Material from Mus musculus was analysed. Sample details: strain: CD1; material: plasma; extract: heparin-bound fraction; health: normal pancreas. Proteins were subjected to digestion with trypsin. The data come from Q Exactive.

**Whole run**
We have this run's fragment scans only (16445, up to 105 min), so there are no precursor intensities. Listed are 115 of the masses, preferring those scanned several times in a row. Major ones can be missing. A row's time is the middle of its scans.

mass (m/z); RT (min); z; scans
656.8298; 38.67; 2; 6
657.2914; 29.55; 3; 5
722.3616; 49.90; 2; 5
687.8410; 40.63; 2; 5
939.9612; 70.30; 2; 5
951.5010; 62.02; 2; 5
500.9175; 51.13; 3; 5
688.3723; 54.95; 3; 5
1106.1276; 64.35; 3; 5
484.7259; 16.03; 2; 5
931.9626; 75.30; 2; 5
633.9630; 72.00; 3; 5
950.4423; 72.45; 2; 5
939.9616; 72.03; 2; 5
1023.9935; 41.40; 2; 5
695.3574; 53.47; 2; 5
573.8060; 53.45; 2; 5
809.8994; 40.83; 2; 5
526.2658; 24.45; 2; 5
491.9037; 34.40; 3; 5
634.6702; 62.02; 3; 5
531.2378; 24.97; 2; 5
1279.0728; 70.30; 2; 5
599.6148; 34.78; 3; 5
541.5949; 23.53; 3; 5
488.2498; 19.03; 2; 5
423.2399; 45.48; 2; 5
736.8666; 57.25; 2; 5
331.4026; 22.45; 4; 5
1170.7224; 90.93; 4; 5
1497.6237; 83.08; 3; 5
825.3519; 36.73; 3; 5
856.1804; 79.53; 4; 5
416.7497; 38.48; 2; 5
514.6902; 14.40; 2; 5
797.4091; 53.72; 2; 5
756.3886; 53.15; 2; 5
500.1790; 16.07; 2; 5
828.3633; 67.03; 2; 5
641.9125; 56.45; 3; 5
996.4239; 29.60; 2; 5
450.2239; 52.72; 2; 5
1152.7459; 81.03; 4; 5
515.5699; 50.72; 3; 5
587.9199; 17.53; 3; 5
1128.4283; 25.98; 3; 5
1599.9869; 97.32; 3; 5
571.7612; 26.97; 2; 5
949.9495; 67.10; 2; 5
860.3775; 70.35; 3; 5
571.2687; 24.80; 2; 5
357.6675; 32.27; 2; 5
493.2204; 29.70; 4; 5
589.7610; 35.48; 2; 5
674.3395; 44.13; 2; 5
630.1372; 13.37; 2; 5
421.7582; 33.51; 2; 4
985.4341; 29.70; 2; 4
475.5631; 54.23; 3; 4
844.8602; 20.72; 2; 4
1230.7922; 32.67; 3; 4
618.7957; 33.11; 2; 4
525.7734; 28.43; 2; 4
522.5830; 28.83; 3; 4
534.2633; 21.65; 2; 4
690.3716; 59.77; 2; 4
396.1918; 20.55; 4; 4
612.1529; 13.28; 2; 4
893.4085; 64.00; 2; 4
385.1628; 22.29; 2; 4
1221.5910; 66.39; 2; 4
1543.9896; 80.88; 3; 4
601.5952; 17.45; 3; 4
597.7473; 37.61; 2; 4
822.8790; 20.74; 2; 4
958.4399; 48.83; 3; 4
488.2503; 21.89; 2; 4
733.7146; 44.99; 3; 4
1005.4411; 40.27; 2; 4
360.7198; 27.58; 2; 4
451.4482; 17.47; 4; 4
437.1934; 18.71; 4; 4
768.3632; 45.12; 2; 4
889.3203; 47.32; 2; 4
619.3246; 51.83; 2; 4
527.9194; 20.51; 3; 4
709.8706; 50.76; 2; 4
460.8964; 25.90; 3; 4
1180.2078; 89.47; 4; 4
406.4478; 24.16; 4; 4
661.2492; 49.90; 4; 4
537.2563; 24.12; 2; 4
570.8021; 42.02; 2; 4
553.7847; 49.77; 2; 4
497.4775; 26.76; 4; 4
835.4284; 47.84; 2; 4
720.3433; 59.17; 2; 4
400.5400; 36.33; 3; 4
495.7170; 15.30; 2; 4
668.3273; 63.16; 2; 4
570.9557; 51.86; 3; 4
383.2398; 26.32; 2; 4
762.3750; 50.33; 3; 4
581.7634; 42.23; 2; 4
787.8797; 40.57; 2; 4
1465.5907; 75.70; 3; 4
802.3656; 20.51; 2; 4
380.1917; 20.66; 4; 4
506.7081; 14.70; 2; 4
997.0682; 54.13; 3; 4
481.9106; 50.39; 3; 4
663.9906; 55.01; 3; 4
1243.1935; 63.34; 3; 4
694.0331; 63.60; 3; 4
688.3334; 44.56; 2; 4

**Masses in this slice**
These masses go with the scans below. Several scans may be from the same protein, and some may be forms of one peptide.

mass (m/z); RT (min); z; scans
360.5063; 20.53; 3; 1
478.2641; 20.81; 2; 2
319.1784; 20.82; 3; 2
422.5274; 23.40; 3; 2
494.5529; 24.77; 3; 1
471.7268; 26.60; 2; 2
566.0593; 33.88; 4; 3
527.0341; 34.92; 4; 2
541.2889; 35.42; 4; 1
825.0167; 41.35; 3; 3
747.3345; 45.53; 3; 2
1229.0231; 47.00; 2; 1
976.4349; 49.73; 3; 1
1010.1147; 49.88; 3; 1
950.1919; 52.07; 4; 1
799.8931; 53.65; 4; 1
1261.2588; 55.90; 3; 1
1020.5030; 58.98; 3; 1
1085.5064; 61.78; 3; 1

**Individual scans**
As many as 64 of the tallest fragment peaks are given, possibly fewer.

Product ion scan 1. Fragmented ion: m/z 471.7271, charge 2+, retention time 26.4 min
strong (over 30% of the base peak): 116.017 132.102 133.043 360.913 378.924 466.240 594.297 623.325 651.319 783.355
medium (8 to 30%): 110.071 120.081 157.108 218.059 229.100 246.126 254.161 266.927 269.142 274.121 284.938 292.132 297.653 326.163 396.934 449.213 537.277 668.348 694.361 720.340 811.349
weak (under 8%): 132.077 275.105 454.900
Candidates:
* RPPDAGGC[Carbamidomethyl]L, very strong
From: Fibrinogen beta chain (Fgb, Q8K0E8)
What each peak is: y1+ at 132.102, y2+ at 292.132, b2+ at 254.161, b4+ at 466.240, b5+ at 537.277, b5++ at 269.142, b6+ at 594.297, b6++ at 297.653, b7+ at 651.319, b7++ at 326.163, b8+ at 811.349, y2-H2O+ at 274.121, b4-NH3+ at 449.213, a7+ at 623.325, a8+ at 783.355, int. GC[Carbamidomethyl] at 218.059, immonium C(cam) at 133.043

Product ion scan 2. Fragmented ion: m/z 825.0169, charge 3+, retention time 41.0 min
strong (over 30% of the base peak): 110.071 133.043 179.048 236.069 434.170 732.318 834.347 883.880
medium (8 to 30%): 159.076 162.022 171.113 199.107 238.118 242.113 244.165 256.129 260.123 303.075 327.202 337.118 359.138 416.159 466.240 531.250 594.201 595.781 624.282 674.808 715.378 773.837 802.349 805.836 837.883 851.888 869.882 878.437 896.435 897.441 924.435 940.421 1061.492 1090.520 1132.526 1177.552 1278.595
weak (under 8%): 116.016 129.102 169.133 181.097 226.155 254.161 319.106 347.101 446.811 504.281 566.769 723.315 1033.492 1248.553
Candidates:
* RPPDAGGC[Carbamidomethyl]LHADTDM[Oxidation]GVLC[Carbamidomethyl]PTGC[Carbamidomethyl], very strong
From: Fibrinogen beta chain (Fgb, Q8K0E8)
What each peak is: y1+ at 179.048, y2+ at 236.069, y3+ at 337.118, y4+ at 434.170, y5+ at 594.201, b2+ at 254.161, b4+ at 466.240, b9+ at 924.435, b10+ at 1061.492, b10++ at 531.250, b11+ at 1132.526, b11++ at 566.769, b12++ at 624.282, b13++ at 674.808, b14++ at 732.318, b15++ at 805.836, b16++ at 834.347, b17++ at 883.880, b18++ at 940.421, y3-H2O+ at 319.106, y4-H2O+ at 416.159, b14-H2O++ at 723.315, a9+ at 896.435, a10+ at 1033.492, int. TG at 159.076, int. PT-CO at 171.113, int. PT-H2O at 181.097, int. PT at 199.107, int. PTG-H2O at 238.118, int. PTG at 256.129, int. C[Carbamidomethyl]PT at 359.138, immonium H at 110.071, immonium C(cam) at 133.043, a9+ isotope at 897.441

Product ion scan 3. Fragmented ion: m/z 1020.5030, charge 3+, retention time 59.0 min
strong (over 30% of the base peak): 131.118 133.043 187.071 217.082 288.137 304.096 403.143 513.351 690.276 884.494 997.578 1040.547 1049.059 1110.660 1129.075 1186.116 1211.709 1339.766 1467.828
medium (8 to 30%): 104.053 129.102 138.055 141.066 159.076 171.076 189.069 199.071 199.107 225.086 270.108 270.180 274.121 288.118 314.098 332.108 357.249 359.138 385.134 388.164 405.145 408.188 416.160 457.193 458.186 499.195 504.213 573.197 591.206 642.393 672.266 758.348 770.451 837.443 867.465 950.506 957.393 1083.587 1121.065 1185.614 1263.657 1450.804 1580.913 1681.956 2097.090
Candidates:
* ADTDMGVLC[Carbamidomethyl]PTGC[Carbamidomethyl]TLQQTLLNQERPIK, very strong
From: Fibrinogen beta chain (Fgb, Q8K0E8)
What each peak is: y3+ at 357.249, y4+ at 513.351, y5+ at 642.393, y6+ at 770.451, y7+ at 884.494, y8+ at 997.578, y9+ at 1110.660, y10+ at 1211.709, y11+ at 1339.766, y12+ at 1467.828, y13+ at 1580.913, y14+ at 1681.956, y18++ at 1049.059, y19++ at 1129.075, y20++ at 1185.614, y22++ at 1263.657, b2+ at 187.071, b3+ at 288.118, b4+ at 403.143, b6+ at 591.206, b7+ at 690.276, y1-H2O+ at 129.102, y7-NH3+ at 867.465, y12-NH3+ at 1450.804, y18-NH3++ at 1040.547, b3-H2O+ at 270.108, b4-H2O+ at 385.134, b6-H2O+ at 573.197, b7-H2O+ at 672.266, a2+ at 159.076, int. MG at 189.069, int. DT-H2O at 199.071, int. PT at 199.107, int. DT at 217.082, int. GVL at 270.180, int. LC[Carbamidomethyl] at 274.121, int. MGV at 288.137, int. DMG at 304.096, int. DTD-H2O at 314.098, int. DTD at 332.108, int. C[Carbamidomethyl]PT at 359.138, int. TDMG at 405.145, int. C[Carbamidomethyl]PTG at 416.160, immonium M at 104.053, immonium C(cam) at 133.043, y20++ isotope at 1186.116

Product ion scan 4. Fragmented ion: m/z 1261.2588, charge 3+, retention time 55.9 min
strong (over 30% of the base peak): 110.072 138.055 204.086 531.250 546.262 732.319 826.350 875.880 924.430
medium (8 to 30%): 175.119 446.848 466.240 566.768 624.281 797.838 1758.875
Compared with scan 2, this peptide measures about 1308.73 Da heavier. The peaks in common include scan 2's b4+, b9+, b10++, b11++, b12++ and b14++.
Candidates:
* RPPDAGGC[Carbamidomethyl]LHADTDMGVLC[Carbamidomethyl]PTGC[Carbamidomethyl]TLQQTLLNQER, strong
From: Fibrinogen beta chain (Fgb, Q8K0E8)
What each peak is: y1+ at 175.119, y4+ at 546.262, y15+ at 1758.875, b4+ at 466.240, b9+ at 924.430, b10++ at 531.250, b11++ at 566.768, b12++ at 624.281, b14++ at 732.319, b15++ at 797.838, b16++ at 826.350, b17++ at 875.880, immonium H at 110.072

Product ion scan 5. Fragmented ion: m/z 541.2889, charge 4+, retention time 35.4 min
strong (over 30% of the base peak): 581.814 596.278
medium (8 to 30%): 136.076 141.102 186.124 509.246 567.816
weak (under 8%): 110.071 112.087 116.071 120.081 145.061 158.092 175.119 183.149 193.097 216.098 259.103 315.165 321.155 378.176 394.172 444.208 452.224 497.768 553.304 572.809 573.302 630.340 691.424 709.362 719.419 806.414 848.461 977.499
Candidates:
* [Carbamidomethyl]-KEEPPSLRPAPPPISGGGYR, moderate
* K[Carbamidomethyl]EEPPSLRPAPPPISGGGYR, very weak
Same sequence; the site is what is uncertain.
From: Fibrinogen beta chain (Fgb, Q8K0E8)
What each peak is (best match): y1+ at 175.119, y4+ at 452.224, y5+ at 509.246, y6+ at 596.278, y7+ at 709.362, y8+ at 806.414, b1+ at 186.124, b2+ at 315.165, b3+ at 444.208, b8++ at 497.768, b10++ at 581.814, b11++ at 630.340, y1-NH3+ at 158.092, y2-NH3+ at 321.155, y3-NH3+ at 378.176, b8-NH3+ at 977.499, b10-H2O++ at 572.809, b10-NH3++ at 573.302, int. SG at 145.061, int. SGGG at 259.103, immonium R-NH3 at 112.087, immonium Y at 136.076

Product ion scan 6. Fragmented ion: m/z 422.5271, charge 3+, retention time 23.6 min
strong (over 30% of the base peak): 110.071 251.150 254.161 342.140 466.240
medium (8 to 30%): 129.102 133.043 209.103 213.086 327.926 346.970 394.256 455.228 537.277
Against scan 1, this peptide measures about 323.12 Da heavier. The peaks in common include that scan's b2+, b4+ and b5+. Moved by the same mass: scan 1's y1+ to 455.228 (y4+ here).
Candidates:
* RPPDAGGC[Carbamidomethyl]LHAD, strong
From: Fibrinogen beta chain (Fgb, Q8K0E8)
What each peak is: y3+ at 342.140, y4+ at 455.228, b2+ at 254.161, b4+ at 466.240, b5+ at 537.277, int. HA at 209.103, int. PD at 213.086, int. LH at 251.150, immonium H at 110.071, immonium C(cam) at 133.043

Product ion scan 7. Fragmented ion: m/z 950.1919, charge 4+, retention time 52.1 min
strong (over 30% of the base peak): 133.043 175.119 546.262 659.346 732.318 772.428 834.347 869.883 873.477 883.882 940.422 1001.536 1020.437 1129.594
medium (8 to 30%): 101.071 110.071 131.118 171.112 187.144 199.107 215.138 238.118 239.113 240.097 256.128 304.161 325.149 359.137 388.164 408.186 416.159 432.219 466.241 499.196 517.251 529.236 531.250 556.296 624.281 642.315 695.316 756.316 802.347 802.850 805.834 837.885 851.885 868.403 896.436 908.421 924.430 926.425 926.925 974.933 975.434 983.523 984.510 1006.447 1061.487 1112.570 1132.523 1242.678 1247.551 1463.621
Against scan 4, the neutral mass is about 15.98 Da heavier. The peaks in common include that scan's b4+, b9+, b10++, b12++, b14++, y1+ and y4+. Moved by the same mass, divided by the ion's charge: scan 4's b15++ to 805.834, b16++ to 834.347, b17++ to 883.882.
Candidates:
* RPPDAGGC[Carbamidomethyl]LHADTDM[Oxidation]GVLC[Carbamidomethyl]PTGC[Carbamidomethyl]TLQQTLLNQER, very strong
From: Fibrinogen beta chain (Fgb, Q8K0E8)
What each peak is: y1+ at 175.119, y2+ at 304.161, y3+ at 432.219, y4+ at 546.262, y5+ at 659.346, y6+ at 772.428, y7+ at 873.477, y8+ at 1001.536, y9+ at 1129.594, y10+ at 1242.678, b4+ at 466.241, b9+ at 924.430, b10+ at 1061.487, b10++ at 531.250, b11+ at 1132.523, b12+ at 1247.551, b12++ at 624.281, b14+ at 1463.621, b14++ at 732.318, b15++ at 805.834, b16++ at 834.347, b17++ at 883.882, b18++ at 940.422, b19++ at 1020.437, y4-NH3+ at 529.236, y5-NH3+ at 642.315, y8-H2O+ at 983.523, y8-NH3+ at 984.510, y9-NH3+ at 1112.570, y9-H2O++ at 556.296, a9+ at 896.436, int. PT-CO at 171.112, int. TL-CO at 187.144, int. PT at 199.107, int. TL at 215.138, int. PTG-H2O at 238.118, int. PTG at 256.128, int. C[Carbamidomethyl]PT at 359.137, int. GGC[Carbamidomethyl]L at 388.164, int. C[Carbamidomethyl]PTG at 416.159, immonium Q at 101.071, immonium H at 110.071, immonium C(cam) at 133.043

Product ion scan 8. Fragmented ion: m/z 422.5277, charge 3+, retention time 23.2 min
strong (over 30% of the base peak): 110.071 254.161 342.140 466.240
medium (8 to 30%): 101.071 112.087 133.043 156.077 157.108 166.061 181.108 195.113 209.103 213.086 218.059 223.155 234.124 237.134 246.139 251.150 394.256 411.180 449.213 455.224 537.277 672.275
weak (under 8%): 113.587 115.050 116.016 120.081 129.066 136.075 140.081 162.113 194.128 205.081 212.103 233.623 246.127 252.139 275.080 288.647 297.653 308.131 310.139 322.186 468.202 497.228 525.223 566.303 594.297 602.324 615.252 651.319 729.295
Same precursor as scan 6 and at about the same time. Shared peaks include scan 6's b2+, b4+, b5+, y3+ and y4+.
Candidates:
* RPPDAGGC[Carbamidomethyl]LHAD, very strong
From: Fibrinogen beta chain (Fgb, Q8K0E8)
What each peak is: y2+ at 205.081, y3+ at 342.140, y4+ at 455.224, y5+ at 615.252, y5++ at 308.131, y6+ at 672.275, y7+ at 729.295, b2+ at 254.161, b4+ at 466.240, b4++ at 233.623, b5+ at 537.277, b6+ at 594.297, b6++ at 297.653, b7+ at 651.319, b2-NH3+ at 237.134, b4-NH3+ at 449.213, b6-H2O++ at 288.647, a6+ at 566.303, int. AG-CO at 101.071, int. GG at 115.050, int. AG at 129.066, int. HA-CO at 181.108, int. PP at 195.113, int. HA at 209.103, int. PD at 213.086, int. GC[Carbamidomethyl] at 218.059, int. LH-CO at 223.155, int. LH at 251.150, int. GGC[Carbamidomethyl] at 275.080, int. PPD at 310.139, int. LHA at 322.186, int. C[Carbamidomethyl]LH at 411.180, int. GC[Carbamidomethyl]LH at 468.202, immonium H at 110.071, immonium R-NH3 at 112.087, immonium C(cam) at 133.043

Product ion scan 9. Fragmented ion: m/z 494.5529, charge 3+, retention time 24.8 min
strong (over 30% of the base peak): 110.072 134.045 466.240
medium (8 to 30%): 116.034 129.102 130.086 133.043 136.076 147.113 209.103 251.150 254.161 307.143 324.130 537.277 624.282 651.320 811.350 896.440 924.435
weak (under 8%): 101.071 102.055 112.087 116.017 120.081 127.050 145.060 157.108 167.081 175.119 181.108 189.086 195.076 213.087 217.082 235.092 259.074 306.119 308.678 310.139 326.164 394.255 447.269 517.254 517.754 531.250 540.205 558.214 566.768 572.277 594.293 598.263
Compared with scan 8, this peptide measures about 216.08 Da heavier. The peaks in common include that scan's b2+, b4+, b5+, b6+ and b7+. Shifted by that mass: scan 8's y3+ to 558.214 (y5+ here).
Candidates:
* RPPDAGGC[Carbamidomethyl]LHADTD, very strong
From: Fibrinogen beta chain (Fgb, Q8K0E8)
What each peak is: y1+ at 134.045, y2+ at 235.092, y5+ at 558.214, b2+ at 254.161, b4+ at 466.240, b5+ at 537.277, b6+ at 594.293, b7+ at 651.320, b7++ at 326.164, b8+ at 811.350, b9+ at 924.435, b10++ at 531.250, b11++ at 566.768, b12++ at 624.282, y1-H2O+ at 116.034, y2-H2O+ at 217.082, y5-H2O+ at 540.205, a9+ at 896.440, int. HA-CO at 181.108, int. HA at 209.103, int. PD at 213.087, int. LH at 251.150, int. PPD at 310.139, int. HAD at 324.130, immonium H at 110.072, immonium R-NH3 at 112.087, immonium C(cam) at 133.043

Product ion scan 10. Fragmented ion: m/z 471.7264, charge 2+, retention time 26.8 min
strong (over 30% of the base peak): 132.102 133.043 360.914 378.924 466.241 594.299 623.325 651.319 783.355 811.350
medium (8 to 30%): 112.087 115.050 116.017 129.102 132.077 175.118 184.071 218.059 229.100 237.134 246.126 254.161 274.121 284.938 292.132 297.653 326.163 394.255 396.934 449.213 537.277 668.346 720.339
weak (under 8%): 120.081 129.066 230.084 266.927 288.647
Same precursor as scan 1 and at about the same time. Recurring here: scan 1's b5+, b6+, b6++, b7+, b7++, b8+, y1+ and y2+.
Candidates:
* RPPDAGGC[Carbamidomethyl]L, very strong
From: Fibrinogen beta chain (Fgb, Q8K0E8)
What each peak is: y1+ at 132.102, y2+ at 292.132, b2+ at 254.161, b4+ at 466.241, b5+ at 537.277, b6+ at 594.299, b6++ at 297.653, b7+ at 651.319, b7++ at 326.163, b8+ at 811.350, y2-H2O+ at 274.121, b2-NH3+ at 237.134, b4-NH3+ at 449.213, b6-H2O++ at 288.647, a7+ at 623.325, a8+ at 783.355, int. GG at 115.050, int. AG at 129.066, int. GC[Carbamidomethyl] at 218.059, immonium R-NH3 at 112.087, immonium C(cam) at 133.043

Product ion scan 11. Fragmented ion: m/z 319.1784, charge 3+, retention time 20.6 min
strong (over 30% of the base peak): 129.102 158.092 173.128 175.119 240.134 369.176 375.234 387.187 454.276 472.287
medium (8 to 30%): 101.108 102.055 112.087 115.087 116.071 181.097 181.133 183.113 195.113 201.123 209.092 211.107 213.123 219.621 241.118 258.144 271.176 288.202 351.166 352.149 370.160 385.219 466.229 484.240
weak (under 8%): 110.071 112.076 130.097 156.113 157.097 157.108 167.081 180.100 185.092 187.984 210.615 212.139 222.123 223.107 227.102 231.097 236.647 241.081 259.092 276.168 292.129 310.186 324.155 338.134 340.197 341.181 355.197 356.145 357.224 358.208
Candidates:
* KEEPPSLR, very strong
From: Fibrinogen beta chain (Fgb, Q8K0E8)
What each peak is: y1+ at 175.119, y2+ at 288.202, y3+ at 375.234, y4+ at 472.287, y4++ at 236.647, b2+ at 258.144, b3+ at 387.187, b4+ at 484.240, y1-H2O+ at 157.108, y1-NH3+ at 158.092, y2-NH3+ at 271.176, y3-H2O+ at 357.224, y3-NH3+ at 358.208, y4-H2O+ at 454.276, y5-H2O++ at 276.168, y6-NH3++ at 341.181, b2-H2O+ at 240.134, b2-NH3+ at 241.118, b3-H2O+ at 369.176, b3-NH3+ at 370.160, b3-H2O++ at 185.092, b4-H2O+ at 466.229, a1+ at 101.108, int. SL-CO at 173.128, int. SL-H2O at 183.113, int. PP at 195.113, int. SL at 201.123, int. EP-H2O at 209.092, int. EP at 227.102, int. EE-CO at 231.097, int. EE-H2O at 241.081, int. EE at 259.092, int. EPP at 324.155, int. EEP-H2O at 338.134, int. EEP at 356.145, immonium E at 102.055, immonium R-NH3 at 112.087

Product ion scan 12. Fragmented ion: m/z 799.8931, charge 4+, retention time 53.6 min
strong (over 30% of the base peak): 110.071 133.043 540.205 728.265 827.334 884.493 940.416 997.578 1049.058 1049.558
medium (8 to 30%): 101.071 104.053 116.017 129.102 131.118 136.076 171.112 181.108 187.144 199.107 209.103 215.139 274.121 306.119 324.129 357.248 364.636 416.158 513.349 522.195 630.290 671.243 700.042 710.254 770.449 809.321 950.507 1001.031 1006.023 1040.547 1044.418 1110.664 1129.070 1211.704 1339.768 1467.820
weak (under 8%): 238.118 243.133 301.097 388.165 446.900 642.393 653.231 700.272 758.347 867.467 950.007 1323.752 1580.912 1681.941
Compared with scan 3, the neutral mass is about 137.06 Da heavier. Shared peaks include that scan's y9+, y10+, y11+, y12+, y13+, y14+, y18++ and y19++. Moved by the same mass: that scan's b2+ to 324.129 (b3+ here), b4+ to 540.205 (b5+ here), b6+ to 728.265 (b7+ here), b7+ to 827.334 (b8+ here).
Candidates:
* HADTDMGVLC[Carbamidomethyl]PTGC[Carbamidomethyl]TLQQTLLNQERPIK, very strong
From: Fibrinogen beta chain (Fgb, Q8K0E8)
What each peak is: y3+ at 357.248, y4+ at 513.349, y5+ at 642.393, y6+ at 770.449, y7+ at 884.493, y8+ at 997.578, y9+ at 1110.664, y10+ at 1211.704, y11+ at 1339.768, y12+ at 1467.820, y13+ at 1580.912, y14+ at 1681.941, y16++ at 950.007, y18++ at 1049.058, y19++ at 1129.070, b2+ at 209.103, b3+ at 324.129, b5+ at 540.205, b6+ at 671.243, b7+ at 728.265, b7++ at 364.636, b8+ at 827.334, b9+ at 940.416, y1-H2O+ at 129.102, y7-NH3+ at 867.467, y18-NH3++ at 1040.547, b3-H2O+ at 306.119, b5-H2O+ at 522.195, b6-H2O+ at 653.231, b7-H2O+ at 710.254, b8-H2O+ at 809.321, a2+ at 181.108, a7+ at 700.272, int. PT-CO at 171.112, int. TL-CO at 187.144, int. PT at 199.107, int. TL at 215.139, int. LC[Carbamidomethyl] at 274.121, int. C[Carbamidomethyl]PTG at 416.158, int. PTGC[Carbamidomethyl]TL at 630.290, immonium Q at 101.071, immonium M at 104.053, immonium H at 110.071, immonium C(cam) at 133.043, y16++ isotope at 950.507, y18++ isotope at 1049.558

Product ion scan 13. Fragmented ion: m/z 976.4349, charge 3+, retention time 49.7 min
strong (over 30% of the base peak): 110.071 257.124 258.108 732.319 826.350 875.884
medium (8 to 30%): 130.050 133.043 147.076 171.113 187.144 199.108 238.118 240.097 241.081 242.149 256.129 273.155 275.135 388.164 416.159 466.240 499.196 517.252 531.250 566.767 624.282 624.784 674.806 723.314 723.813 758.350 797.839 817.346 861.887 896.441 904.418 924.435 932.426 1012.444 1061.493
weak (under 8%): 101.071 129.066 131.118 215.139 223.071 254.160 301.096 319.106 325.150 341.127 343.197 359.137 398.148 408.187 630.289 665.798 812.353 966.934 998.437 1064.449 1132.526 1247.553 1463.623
Against scan 4, the neutral mass is about 854.47 Da lighter. Recurring here: scan 4's b9+, b10++, b11++, b12++, b14++, b15++, b16++ and b17++. Shifted by that mass: scan 4's y15+ to 904.418 (y8+ here).
Candidates:
* RPPDAGGC[Carbamidomethyl]LHADTDMGVLC[Carbamidomethyl]PTGC[Carbamidomethyl]TLQQ, very strong
From: Fibrinogen beta chain (Fgb, Q8K0E8)
What each peak is: y1+ at 147.076, y2+ at 275.135, y8+ at 904.418, y9+ at 1064.449, b2+ at 254.160, b4+ at 466.240, b9+ at 924.435, b10+ at 1061.493, b10++ at 531.250, b11+ at 1132.526, b11++ at 566.767, b12+ at 1247.553, b12++ at 624.282, b13++ at 674.806, b14+ at 1463.623, b14++ at 732.319, b15++ at 797.839, b16++ at 826.350, b17++ at 875.884, b18++ at 932.426, b19++ at 1012.444, y1-H2O+ at 129.066, y1-NH3+ at 130.050, y2-H2O+ at 257.124, y2-NH3+ at 258.108, b13-H2O++ at 665.798, b14-H2O++ at 723.314, b16-H2O++ at 817.346, a9+ at 896.441, int. PT-CO at 171.113, int. TL-CO at 187.144, int. PT at 199.108, int. TL at 215.139, int. PTG-H2O at 238.118, int. LQ at 242.149, int. PTG at 256.129, int. TGC[Carbamidomethyl]-H2O at 301.096, int. TGC[Carbamidomethyl] at 319.106, int. C[Carbamidomethyl]PT-H2O at 341.127, int. TLQ at 343.197, int. C[Carbamidomethyl]PT at 359.137, int. GGC[Carbamidomethyl]L at 388.164, int. C[Carbamidomethyl]PTG at 416.159, int. PTGC[Carbamidomethyl]TL at 630.289, immonium Q at 101.071, immonium H at 110.071, immonium C(cam) at 133.043, b12++ isotope at 624.784, b14-H2O++ isotope at 723.813

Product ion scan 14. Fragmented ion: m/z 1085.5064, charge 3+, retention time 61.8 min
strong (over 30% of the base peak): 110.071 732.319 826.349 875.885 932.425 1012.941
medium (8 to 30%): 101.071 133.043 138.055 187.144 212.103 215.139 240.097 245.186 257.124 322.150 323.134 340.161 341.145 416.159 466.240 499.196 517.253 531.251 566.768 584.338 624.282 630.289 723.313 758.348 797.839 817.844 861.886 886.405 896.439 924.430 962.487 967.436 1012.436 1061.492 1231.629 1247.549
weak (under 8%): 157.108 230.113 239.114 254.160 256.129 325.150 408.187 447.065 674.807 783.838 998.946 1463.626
Relative to scan 13, the neutral mass is about 327.21 Da heavier. Shared peaks include scan 13's b13++, b14+, b14++, b15++, b16++, b17++, b18++ and b19++. Moved by the same mass: scan 13's y8+ to 1231.629 (y11+ here).
Candidates:
* RPPDAGGC[Carbamidomethyl]LHADTDMGVLC[Carbamidomethyl]PTGC[Carbamidomethyl]TLQQTLL, strong
From: Fibrinogen beta chain (Fgb, Q8K0E8)
What each peak is: y2+ at 245.186, y11+ at 1231.629, b2+ at 254.160, b4+ at 466.240, b9+ at 924.430, b10+ at 1061.492, b10++ at 531.251, b11++ at 566.768, b12+ at 1247.549, b12++ at 624.282, b13++ at 674.807, b14+ at 1463.626, b14++ at 732.319, b15++ at 797.839, b16++ at 826.349, b17++ at 875.885, b18++ at 932.425, b19++ at 1012.436, y5-H2O+ at 584.338, b14-H2O++ at 723.313, b16-NH3++ at 817.844, a9+ at 896.439, int. TL-CO at 187.144, int. QT-H2O at 212.103, int. TL at 215.139, int. QT at 230.113, int. PTG at 256.129, int. QQ at 257.124, int. PDAG at 341.145, int. C[Carbamidomethyl]PTG at 416.159, int. PTGC[Carbamidomethyl]TL at 630.289, immonium Q at 101.071, immonium H at 110.071, immonium C(cam) at 133.043, b19++ isotope at 1012.941

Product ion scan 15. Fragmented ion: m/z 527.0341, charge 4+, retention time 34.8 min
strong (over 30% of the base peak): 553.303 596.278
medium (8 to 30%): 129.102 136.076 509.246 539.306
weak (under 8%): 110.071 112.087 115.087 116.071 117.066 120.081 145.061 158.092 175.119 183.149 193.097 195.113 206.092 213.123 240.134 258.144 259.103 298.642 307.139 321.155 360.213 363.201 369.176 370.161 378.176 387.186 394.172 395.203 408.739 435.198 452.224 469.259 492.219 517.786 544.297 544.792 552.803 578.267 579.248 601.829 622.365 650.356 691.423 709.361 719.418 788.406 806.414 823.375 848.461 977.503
Relative to scan 11, the neutral mass is about 1149.59 Da heavier. Shared peaks include scan 11's b2+, b3+ and y1+.
Candidates:
* KEEPPSLRPAPPPISGGGYR, very strong
From: Fibrinogen beta chain (Fgb, Q8K0E8)
What each peak is: y1+ at 175.119, y3+ at 395.203, y4+ at 452.224, y5+ at 509.246, y6+ at 596.278, y6++ at 298.642, y7+ at 709.361, y8+ at 806.414, b2+ at 258.144, b3+ at 387.186, b8++ at 469.259, b9++ at 517.786, b10++ at 553.303, b11++ at 601.829, b12++ at 650.356, y1-NH3+ at 158.092, y2-NH3+ at 321.155, y3-NH3+ at 378.176, y4-NH3+ at 435.198, y5-NH3+ at 492.219, y6-H2O+ at 578.267, y6-NH3+ at 579.248, y8-H2O+ at 788.406, b2-H2O+ at 240.134, b3-H2O+ at 369.176, b3-NH3+ at 370.161, b10-H2O++ at 544.297, b10-NH3++ at 544.792, int. SG-CO at 117.066, int. SG at 145.061, int. PP at 195.113, int. SGGG at 259.103, int. PAPP at 363.201, int. PSLRPA at 622.365, immonium R-NH3 at 112.087, immonium Y at 136.076

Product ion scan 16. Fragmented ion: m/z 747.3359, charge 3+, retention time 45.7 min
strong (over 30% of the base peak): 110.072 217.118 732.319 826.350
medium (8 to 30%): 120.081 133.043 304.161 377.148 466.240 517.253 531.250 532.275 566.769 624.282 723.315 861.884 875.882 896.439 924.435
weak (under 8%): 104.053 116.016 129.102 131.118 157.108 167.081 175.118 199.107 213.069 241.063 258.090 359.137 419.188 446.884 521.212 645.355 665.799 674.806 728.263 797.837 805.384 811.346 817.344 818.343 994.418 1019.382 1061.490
Compared with scan 13, this peptide measures about 687.30 Da lighter. The peaks in common include that scan's b10++, b11++, b12++, b13++, b14++, b15++, b16++ and b17++. Shifted by that mass: that scan's y8+ to 217.118 (y2+ here), y9+ to 377.148 (y3+ here).
Candidates:
* RPPDAGGC[Carbamidomethyl]LHADTDMGVLC[Carbamidomethyl]PT, very strong
From: Fibrinogen beta chain (Fgb, Q8K0E8)
What each peak is: y2+ at 217.118, y3+ at 377.148, b4+ at 466.240, b8+ at 811.346, b9+ at 924.435, b10+ at 1061.490, b10++ at 531.250, b11++ at 566.769, b12++ at 624.282, b13++ at 674.806, b14++ at 732.319, b15++ at 797.837, b16++ at 826.350, b17++ at 875.882, y2-H2O+ at 199.107, y3-H2O+ at 359.137, b13-H2O++ at 665.799, b14-H2O++ at 723.315, b16-H2O++ at 817.344, a9+ at 896.439, int. C[Carbamidomethyl]P at 258.090, immonium M at 104.053, immonium H at 110.072, immonium C(cam) at 133.043

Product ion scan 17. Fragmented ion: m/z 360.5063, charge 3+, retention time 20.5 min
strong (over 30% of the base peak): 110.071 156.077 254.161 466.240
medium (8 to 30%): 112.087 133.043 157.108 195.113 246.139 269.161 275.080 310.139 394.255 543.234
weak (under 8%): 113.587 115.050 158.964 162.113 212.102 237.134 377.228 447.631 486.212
Compared with scan 1, the neutral mass is about 137.06 Da heavier. Shared peaks include that scan's b2+ and b4+. Moved by the same mass: scan 1's y1+ to 269.161 (y2+ here).
Candidates:
* RPPDAGGC[Carbamidomethyl]LH, very strong
From: Fibrinogen beta chain (Fgb, Q8K0E8)
What each peak is: y1+ at 156.077, y2+ at 269.161, y4+ at 486.212, y5+ at 543.234, b2+ at 254.161, b4+ at 466.240, b2-NH3+ at 237.134, int. GG at 115.050, int. PP at 195.113, int. GGC[Carbamidomethyl] at 275.080, int. PPD at 310.139, immonium H at 110.071, immonium R-NH3 at 112.087, immonium C(cam) at 133.043

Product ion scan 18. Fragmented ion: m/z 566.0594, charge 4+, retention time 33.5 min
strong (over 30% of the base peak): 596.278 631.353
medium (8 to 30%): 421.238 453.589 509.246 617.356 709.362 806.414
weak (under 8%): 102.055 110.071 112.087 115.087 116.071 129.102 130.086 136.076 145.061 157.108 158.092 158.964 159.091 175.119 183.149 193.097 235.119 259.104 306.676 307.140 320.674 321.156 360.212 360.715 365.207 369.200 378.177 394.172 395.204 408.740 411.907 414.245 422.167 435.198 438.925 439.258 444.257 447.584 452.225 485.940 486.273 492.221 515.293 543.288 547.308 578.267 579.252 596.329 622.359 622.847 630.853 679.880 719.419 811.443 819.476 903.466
Against scan 15, the neutral mass is about 156.10 Da heavier. Shared peaks include that scan's y1+, y3+, y4+, y5+, y6+, y7+ and y8+. Moved by the same mass, divided by the ion's charge: that scan's b2+ to 414.245 (b3+ here), b3+ to 543.288 (b4+ here), b8++ to 547.308 (b9++ here), b10++ to 631.353 (b11++ here), b11++ to 679.880 (b12++ here).
Candidates:
* RKEEPPSLRPAPPPISGGGYR, very strong
From: Fibrinogen beta chain (Fgb, Q8K0E8)
What each peak is: y1+ at 175.119, y3+ at 395.204, y4+ at 452.225, y5+ at 509.246, y6+ at 596.278, y7+ at 709.362, y8+ at 806.414, y9+ at 903.466, y16++ at 811.443, b3+ at 414.245, b4+ at 543.288, b5++ at 320.674, b6++ at 369.200, b9++ at 547.308, b9+++ at 365.207, b11++ at 631.353, b11+++ at 421.238, b12++ at 679.880, b12+++ at 453.589, b13+++ at 485.940, y1-H2O+ at 157.108, y1-NH3+ at 158.092, y2-NH3+ at 321.156, y3-NH3+ at 378.177, y4-NH3+ at 435.198, y5-NH3+ at 492.221, y6-H2O+ at 578.267, y6-NH3+ at 579.252, a4+ at 515.293, int. SG at 145.061, int. SGGG at 259.104, immonium E at 102.055, immonium R-NH3 at 112.087, immonium Y at 136.076, b13+++ isotope at 486.273

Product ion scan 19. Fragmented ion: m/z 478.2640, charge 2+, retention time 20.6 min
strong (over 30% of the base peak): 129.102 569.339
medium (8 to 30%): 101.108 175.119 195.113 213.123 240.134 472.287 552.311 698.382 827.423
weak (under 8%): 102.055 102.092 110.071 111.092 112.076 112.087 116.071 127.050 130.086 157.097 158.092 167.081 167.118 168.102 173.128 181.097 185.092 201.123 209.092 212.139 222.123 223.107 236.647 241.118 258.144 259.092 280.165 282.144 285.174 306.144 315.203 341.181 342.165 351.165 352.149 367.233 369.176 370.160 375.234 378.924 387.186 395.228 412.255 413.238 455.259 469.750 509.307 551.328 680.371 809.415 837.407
Same neutral mass as scan 11, in a different charge state and at about the same time. Shared peaks include that scan's b2+, b3+, y1+, y3+, y4+ and y4++.
Candidates:
* KEEPPSLR, very strong
From: Fibrinogen beta chain (Fgb, Q8K0E8)
What each peak is: y1+ at 175.119, y3+ at 375.234, y4+ at 472.287, y4++ at 236.647, y5+ at 569.339, y5++ at 285.174, y6+ at 698.382, y7+ at 827.423, b2+ at 258.144, b3+ at 387.186, y1-NH3+ at 158.092, y4-NH3+ at 455.259, y5-H2O+ at 551.328, y5-NH3+ at 552.311, y6-H2O+ at 680.371, y6-NH3++ at 341.181, y7-H2O+ at 809.415, b2-H2O+ at 240.134, b2-NH3+ at 241.118, b3-H2O+ at 369.176, b3-NH3+ at 370.160, b5-H2O++ at 282.144, a1+ at 101.108, prec-NH3++ at 469.750, int. PS-CO at 157.097, int. PS-H2O at 167.081, int. PP-CO at 167.118, int. SL-CO at 173.128, int. PS at 185.092, int. PP at 195.113, int. SL at 201.123, int. EE at 259.092, int. PPSL at 395.228, immonium E at 102.055, immonium R-NH3 at 112.087

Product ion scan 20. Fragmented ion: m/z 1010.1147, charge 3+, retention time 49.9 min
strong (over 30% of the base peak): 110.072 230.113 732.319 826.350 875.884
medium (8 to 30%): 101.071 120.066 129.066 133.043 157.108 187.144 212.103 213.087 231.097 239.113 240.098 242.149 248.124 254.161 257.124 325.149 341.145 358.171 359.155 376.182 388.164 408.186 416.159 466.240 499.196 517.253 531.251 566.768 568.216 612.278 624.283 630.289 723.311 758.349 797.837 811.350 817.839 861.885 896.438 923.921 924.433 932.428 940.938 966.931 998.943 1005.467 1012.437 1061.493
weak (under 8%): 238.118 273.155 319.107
Compared with scan 13, the neutral mass is about 101.04 Da heavier. Shared peaks include scan 13's b11++, b12++, b14++, b15++, b16++, b17++, b18++ and b19++. Shifted by that mass: that scan's y2+ to 376.182 (y3+ here), y8+ to 1005.467 (y9+ here).
Candidates:
* RPPDAGGC[Carbamidomethyl]LHADTDMGVLC[Carbamidomethyl]PTGC[Carbamidomethyl]TLQQT, very strong
From: Fibrinogen beta chain (Fgb, Q8K0E8)
What each peak is: y1+ at 120.066, y2+ at 248.124, y3+ at 376.182, y9+ at 1005.467, b2+ at 254.161, b4+ at 466.240, b8+ at 811.350, b9+ at 924.433, b10+ at 1061.493, b10++ at 531.251, b11++ at 566.768, b12++ at 624.283, b14++ at 732.319, b15++ at 797.837, b16++ at 826.350, b17++ at 875.884, b18++ at 932.428, b19++ at 1012.437, y2-H2O+ at 230.113, y2-NH3+ at 231.097, y3-H2O+ at 358.171, y3-NH3+ at 359.155, b14-H2O++ at 723.311, b16-NH3++ at 817.839, b18-NH3++ at 923.921, a9+ at 896.438, int. AG at 129.066, int. PD at 213.087, int. LQ at 242.149, int. QQ at 257.124, int. TGC[Carbamidomethyl] at 319.107, int. PDAG at 341.145, int. GGC[Carbamidomethyl]L at 388.164, int. C[Carbamidomethyl]PTG at 416.159, int. PTGC[Carbamidomethyl]TL at 630.289, immonium Q at 101.071, immonium H at 110.072, immonium C(cam) at 133.043

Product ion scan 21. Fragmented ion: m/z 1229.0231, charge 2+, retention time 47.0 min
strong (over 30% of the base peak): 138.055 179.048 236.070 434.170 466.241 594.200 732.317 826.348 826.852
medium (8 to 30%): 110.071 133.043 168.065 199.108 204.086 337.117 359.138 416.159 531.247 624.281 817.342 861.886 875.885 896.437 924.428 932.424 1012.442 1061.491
Relative to scan 2, this peptide measures about 16.00 Da lighter. Recurring here: scan 2's b10+, b12++, b14++, y1+, y2+, y3+, y4+ and y5+. Shifted by that mass, divided by the ion's charge: scan 2's b16++ to 826.348, b17++ to 875.885, b18++ to 932.424.
Candidates:
* RPPDAGGC[Carbamidomethyl]LHADTDMGVLC[Carbamidomethyl]PTGC[Carbamidomethyl], very strong
From: Fibrinogen beta chain (Fgb, Q8K0E8)
What each peak is: y1+ at 179.048, y2+ at 236.070, y3+ at 337.117, y4+ at 434.170, y5+ at 594.200, b4+ at 466.241, b9+ at 924.428, b10+ at 1061.491, b12++ at 624.281, b14++ at 732.317, b16++ at 826.348, b17++ at 875.885, b18++ at 932.424, b19++ at 1012.442, y4-H2O+ at 416.159, b16-H2O++ at 817.342, a9+ at 896.437, int. PT at 199.108, int. C[Carbamidomethyl]PT at 359.138, immonium H at 110.071, immonium C(cam) at 133.043, b16++ isotope at 826.852

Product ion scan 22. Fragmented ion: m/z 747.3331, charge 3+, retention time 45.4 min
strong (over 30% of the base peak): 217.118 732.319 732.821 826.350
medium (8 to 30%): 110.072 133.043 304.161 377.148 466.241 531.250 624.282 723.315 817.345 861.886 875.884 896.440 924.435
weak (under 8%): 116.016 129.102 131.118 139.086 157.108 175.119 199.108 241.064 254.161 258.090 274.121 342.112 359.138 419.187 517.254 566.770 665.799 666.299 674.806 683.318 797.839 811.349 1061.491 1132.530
The same precursor as scan 16 and at about the same time. Shared peaks include that scan's b12++, b13++, b14++, b15++, b16++, b17++, y2+ and y3+.
Candidates:
* RPPDAGGC[Carbamidomethyl]LHADTDMGVLC[Carbamidomethyl]PT, very strong
From: Fibrinogen beta chain (Fgb, Q8K0E8)
What each peak is: y2+ at 217.118, y3+ at 377.148, b2+ at 254.161, b4+ at 466.241, b8+ at 811.349, b9+ at 924.435, b10+ at 1061.491, b10++ at 531.250, b11+ at 1132.530, b11++ at 566.770, b12++ at 624.282, b13++ at 674.806, b14++ at 732.319, b15++ at 797.839, b16++ at 826.350, b17++ at 875.884, y2-H2O+ at 199.108, y3-H2O+ at 359.138, b13-H2O++ at 665.799, b13-NH3++ at 666.299, b14-H2O++ at 723.315, b16-H2O++ at 817.345, a9+ at 896.440, int. C[Carbamidomethyl]P at 258.090, int. C[Carbamidomethyl]L at 274.121, immonium H at 110.072, immonium C(cam) at 133.043, b14++ isotope at 732.821

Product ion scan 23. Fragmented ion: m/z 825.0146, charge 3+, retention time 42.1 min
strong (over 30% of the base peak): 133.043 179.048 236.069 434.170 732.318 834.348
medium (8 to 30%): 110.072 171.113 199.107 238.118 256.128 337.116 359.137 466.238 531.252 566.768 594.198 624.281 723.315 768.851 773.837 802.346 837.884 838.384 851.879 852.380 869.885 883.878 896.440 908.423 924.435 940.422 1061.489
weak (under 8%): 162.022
The same precursor as scan 2. Recurring here: that scan's b16++, b17++, b18++, y1+, y2+, y3+, y4+ and y5+.
Candidates:
* RPPDAGGC[Carbamidomethyl]LHADTDM[Oxidation]GVLC[Carbamidomethyl]PTGC[Carbamidomethyl], very strong
From: Fibrinogen beta chain (Fgb, Q8K0E8)
What each peak is: y1+ at 179.048, y2+ at 236.069, y3+ at 337.116, y4+ at 434.170, y5+ at 594.198, b4+ at 466.238, b9+ at 924.435, b10+ at 1061.489, b10++ at 531.252, b11++ at 566.768, b12++ at 624.281, b14++ at 732.318, b16++ at 834.348, b17++ at 883.878, b18++ at 940.422, b14-H2O++ at 723.315, a9+ at 896.440, int. PT-CO at 171.113, int. PT at 199.107, int. PTG-H2O at 238.118, int. PTG at 256.128, int. C[Carbamidomethyl]PT at 359.137, immonium H at 110.072, immonium C(cam) at 133.043

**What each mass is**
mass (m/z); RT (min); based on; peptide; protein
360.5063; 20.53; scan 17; RPPDAGGC[Carbamidomethyl]LH; Fgb
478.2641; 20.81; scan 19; KEEPPSLR; Fgb
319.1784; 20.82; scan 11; KEEPPSLR; Fgb
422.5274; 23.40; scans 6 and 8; RPPDAGGC[Carbamidomethyl]LHAD; Fgb
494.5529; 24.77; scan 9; RPPDAGGC[Carbamidomethyl]LHADTD; Fgb
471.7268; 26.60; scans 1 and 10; RPPDAGGC[Carbamidomethyl]L; Fgb
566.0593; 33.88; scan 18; RKEEPPSLRPAPPPISGGGYR; Fgb
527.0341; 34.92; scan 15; KEEPPSLRPAPPPISGGGYR; Fgb
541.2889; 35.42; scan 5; [Carbamidomethyl]-KEEPPSLRPAPPPISGGGYR (site uncertain); Fgb
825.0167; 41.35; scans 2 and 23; RPPDAGGC[Carbamidomethyl]LHADTDM[Oxidation]GVLC[Carbamidomethyl]PTGC[Carbamidomethyl]; Fgb
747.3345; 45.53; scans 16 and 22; RPPDAGGC[Carbamidomethyl]LHADTDMGVLC[Carbamidomethyl]PT; Fgb
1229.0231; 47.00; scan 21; RPPDAGGC[Carbamidomethyl]LHADTDMGVLC[Carbamidomethyl]PTGC[Carbamidomethyl]; Fgb
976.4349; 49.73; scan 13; RPPDAGGC[Carbamidomethyl]LHADTDMGVLC[Carbamidomethyl]PTGC[Carbamidomethyl]TLQQ; Fgb
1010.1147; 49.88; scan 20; RPPDAGGC[Carbamidomethyl]LHADTDMGVLC[Carbamidomethyl]PTGC[Carbamidomethyl]TLQQT; Fgb
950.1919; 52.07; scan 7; RPPDAGGC[Carbamidomethyl]LHADTDM[Oxidation]GVLC[Carbamidomethyl]PTGC[Carbamidomethyl]TLQQTLLNQER; Fgb
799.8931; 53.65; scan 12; HADTDMGVLC[Carbamidomethyl]PTGC[Carbamidomethyl]TLQQTLLNQERPIK; Fgb
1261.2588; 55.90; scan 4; RPPDAGGC[Carbamidomethyl]LHADTDMGVLC[Carbamidomethyl]PTGC[Carbamidomethyl]TLQQTLLNQER; Fgb
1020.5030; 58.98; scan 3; ADTDMGVLC[Carbamidomethyl]PTGC[Carbamidomethyl]TLQQTLLNQERPIK; Fgb
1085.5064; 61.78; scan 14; RPPDAGGC[Carbamidomethyl]LHADTDMGVLC[Carbamidomethyl]PTGC[Carbamidomethyl]TLQQTLL; Fgb

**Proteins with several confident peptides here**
- Scans 1, 2, 3, 4, 5, 6, 7, 8, 9, 10, 11, 12, 13, 14, 15, 16, 17, 18, 19, 20, 21, 22 and 23: 15 peptides of Fibrinogen beta chain (Fgb, Q8K0E8). These scans cover residues 42-62 and 78-114 of its 481 residues.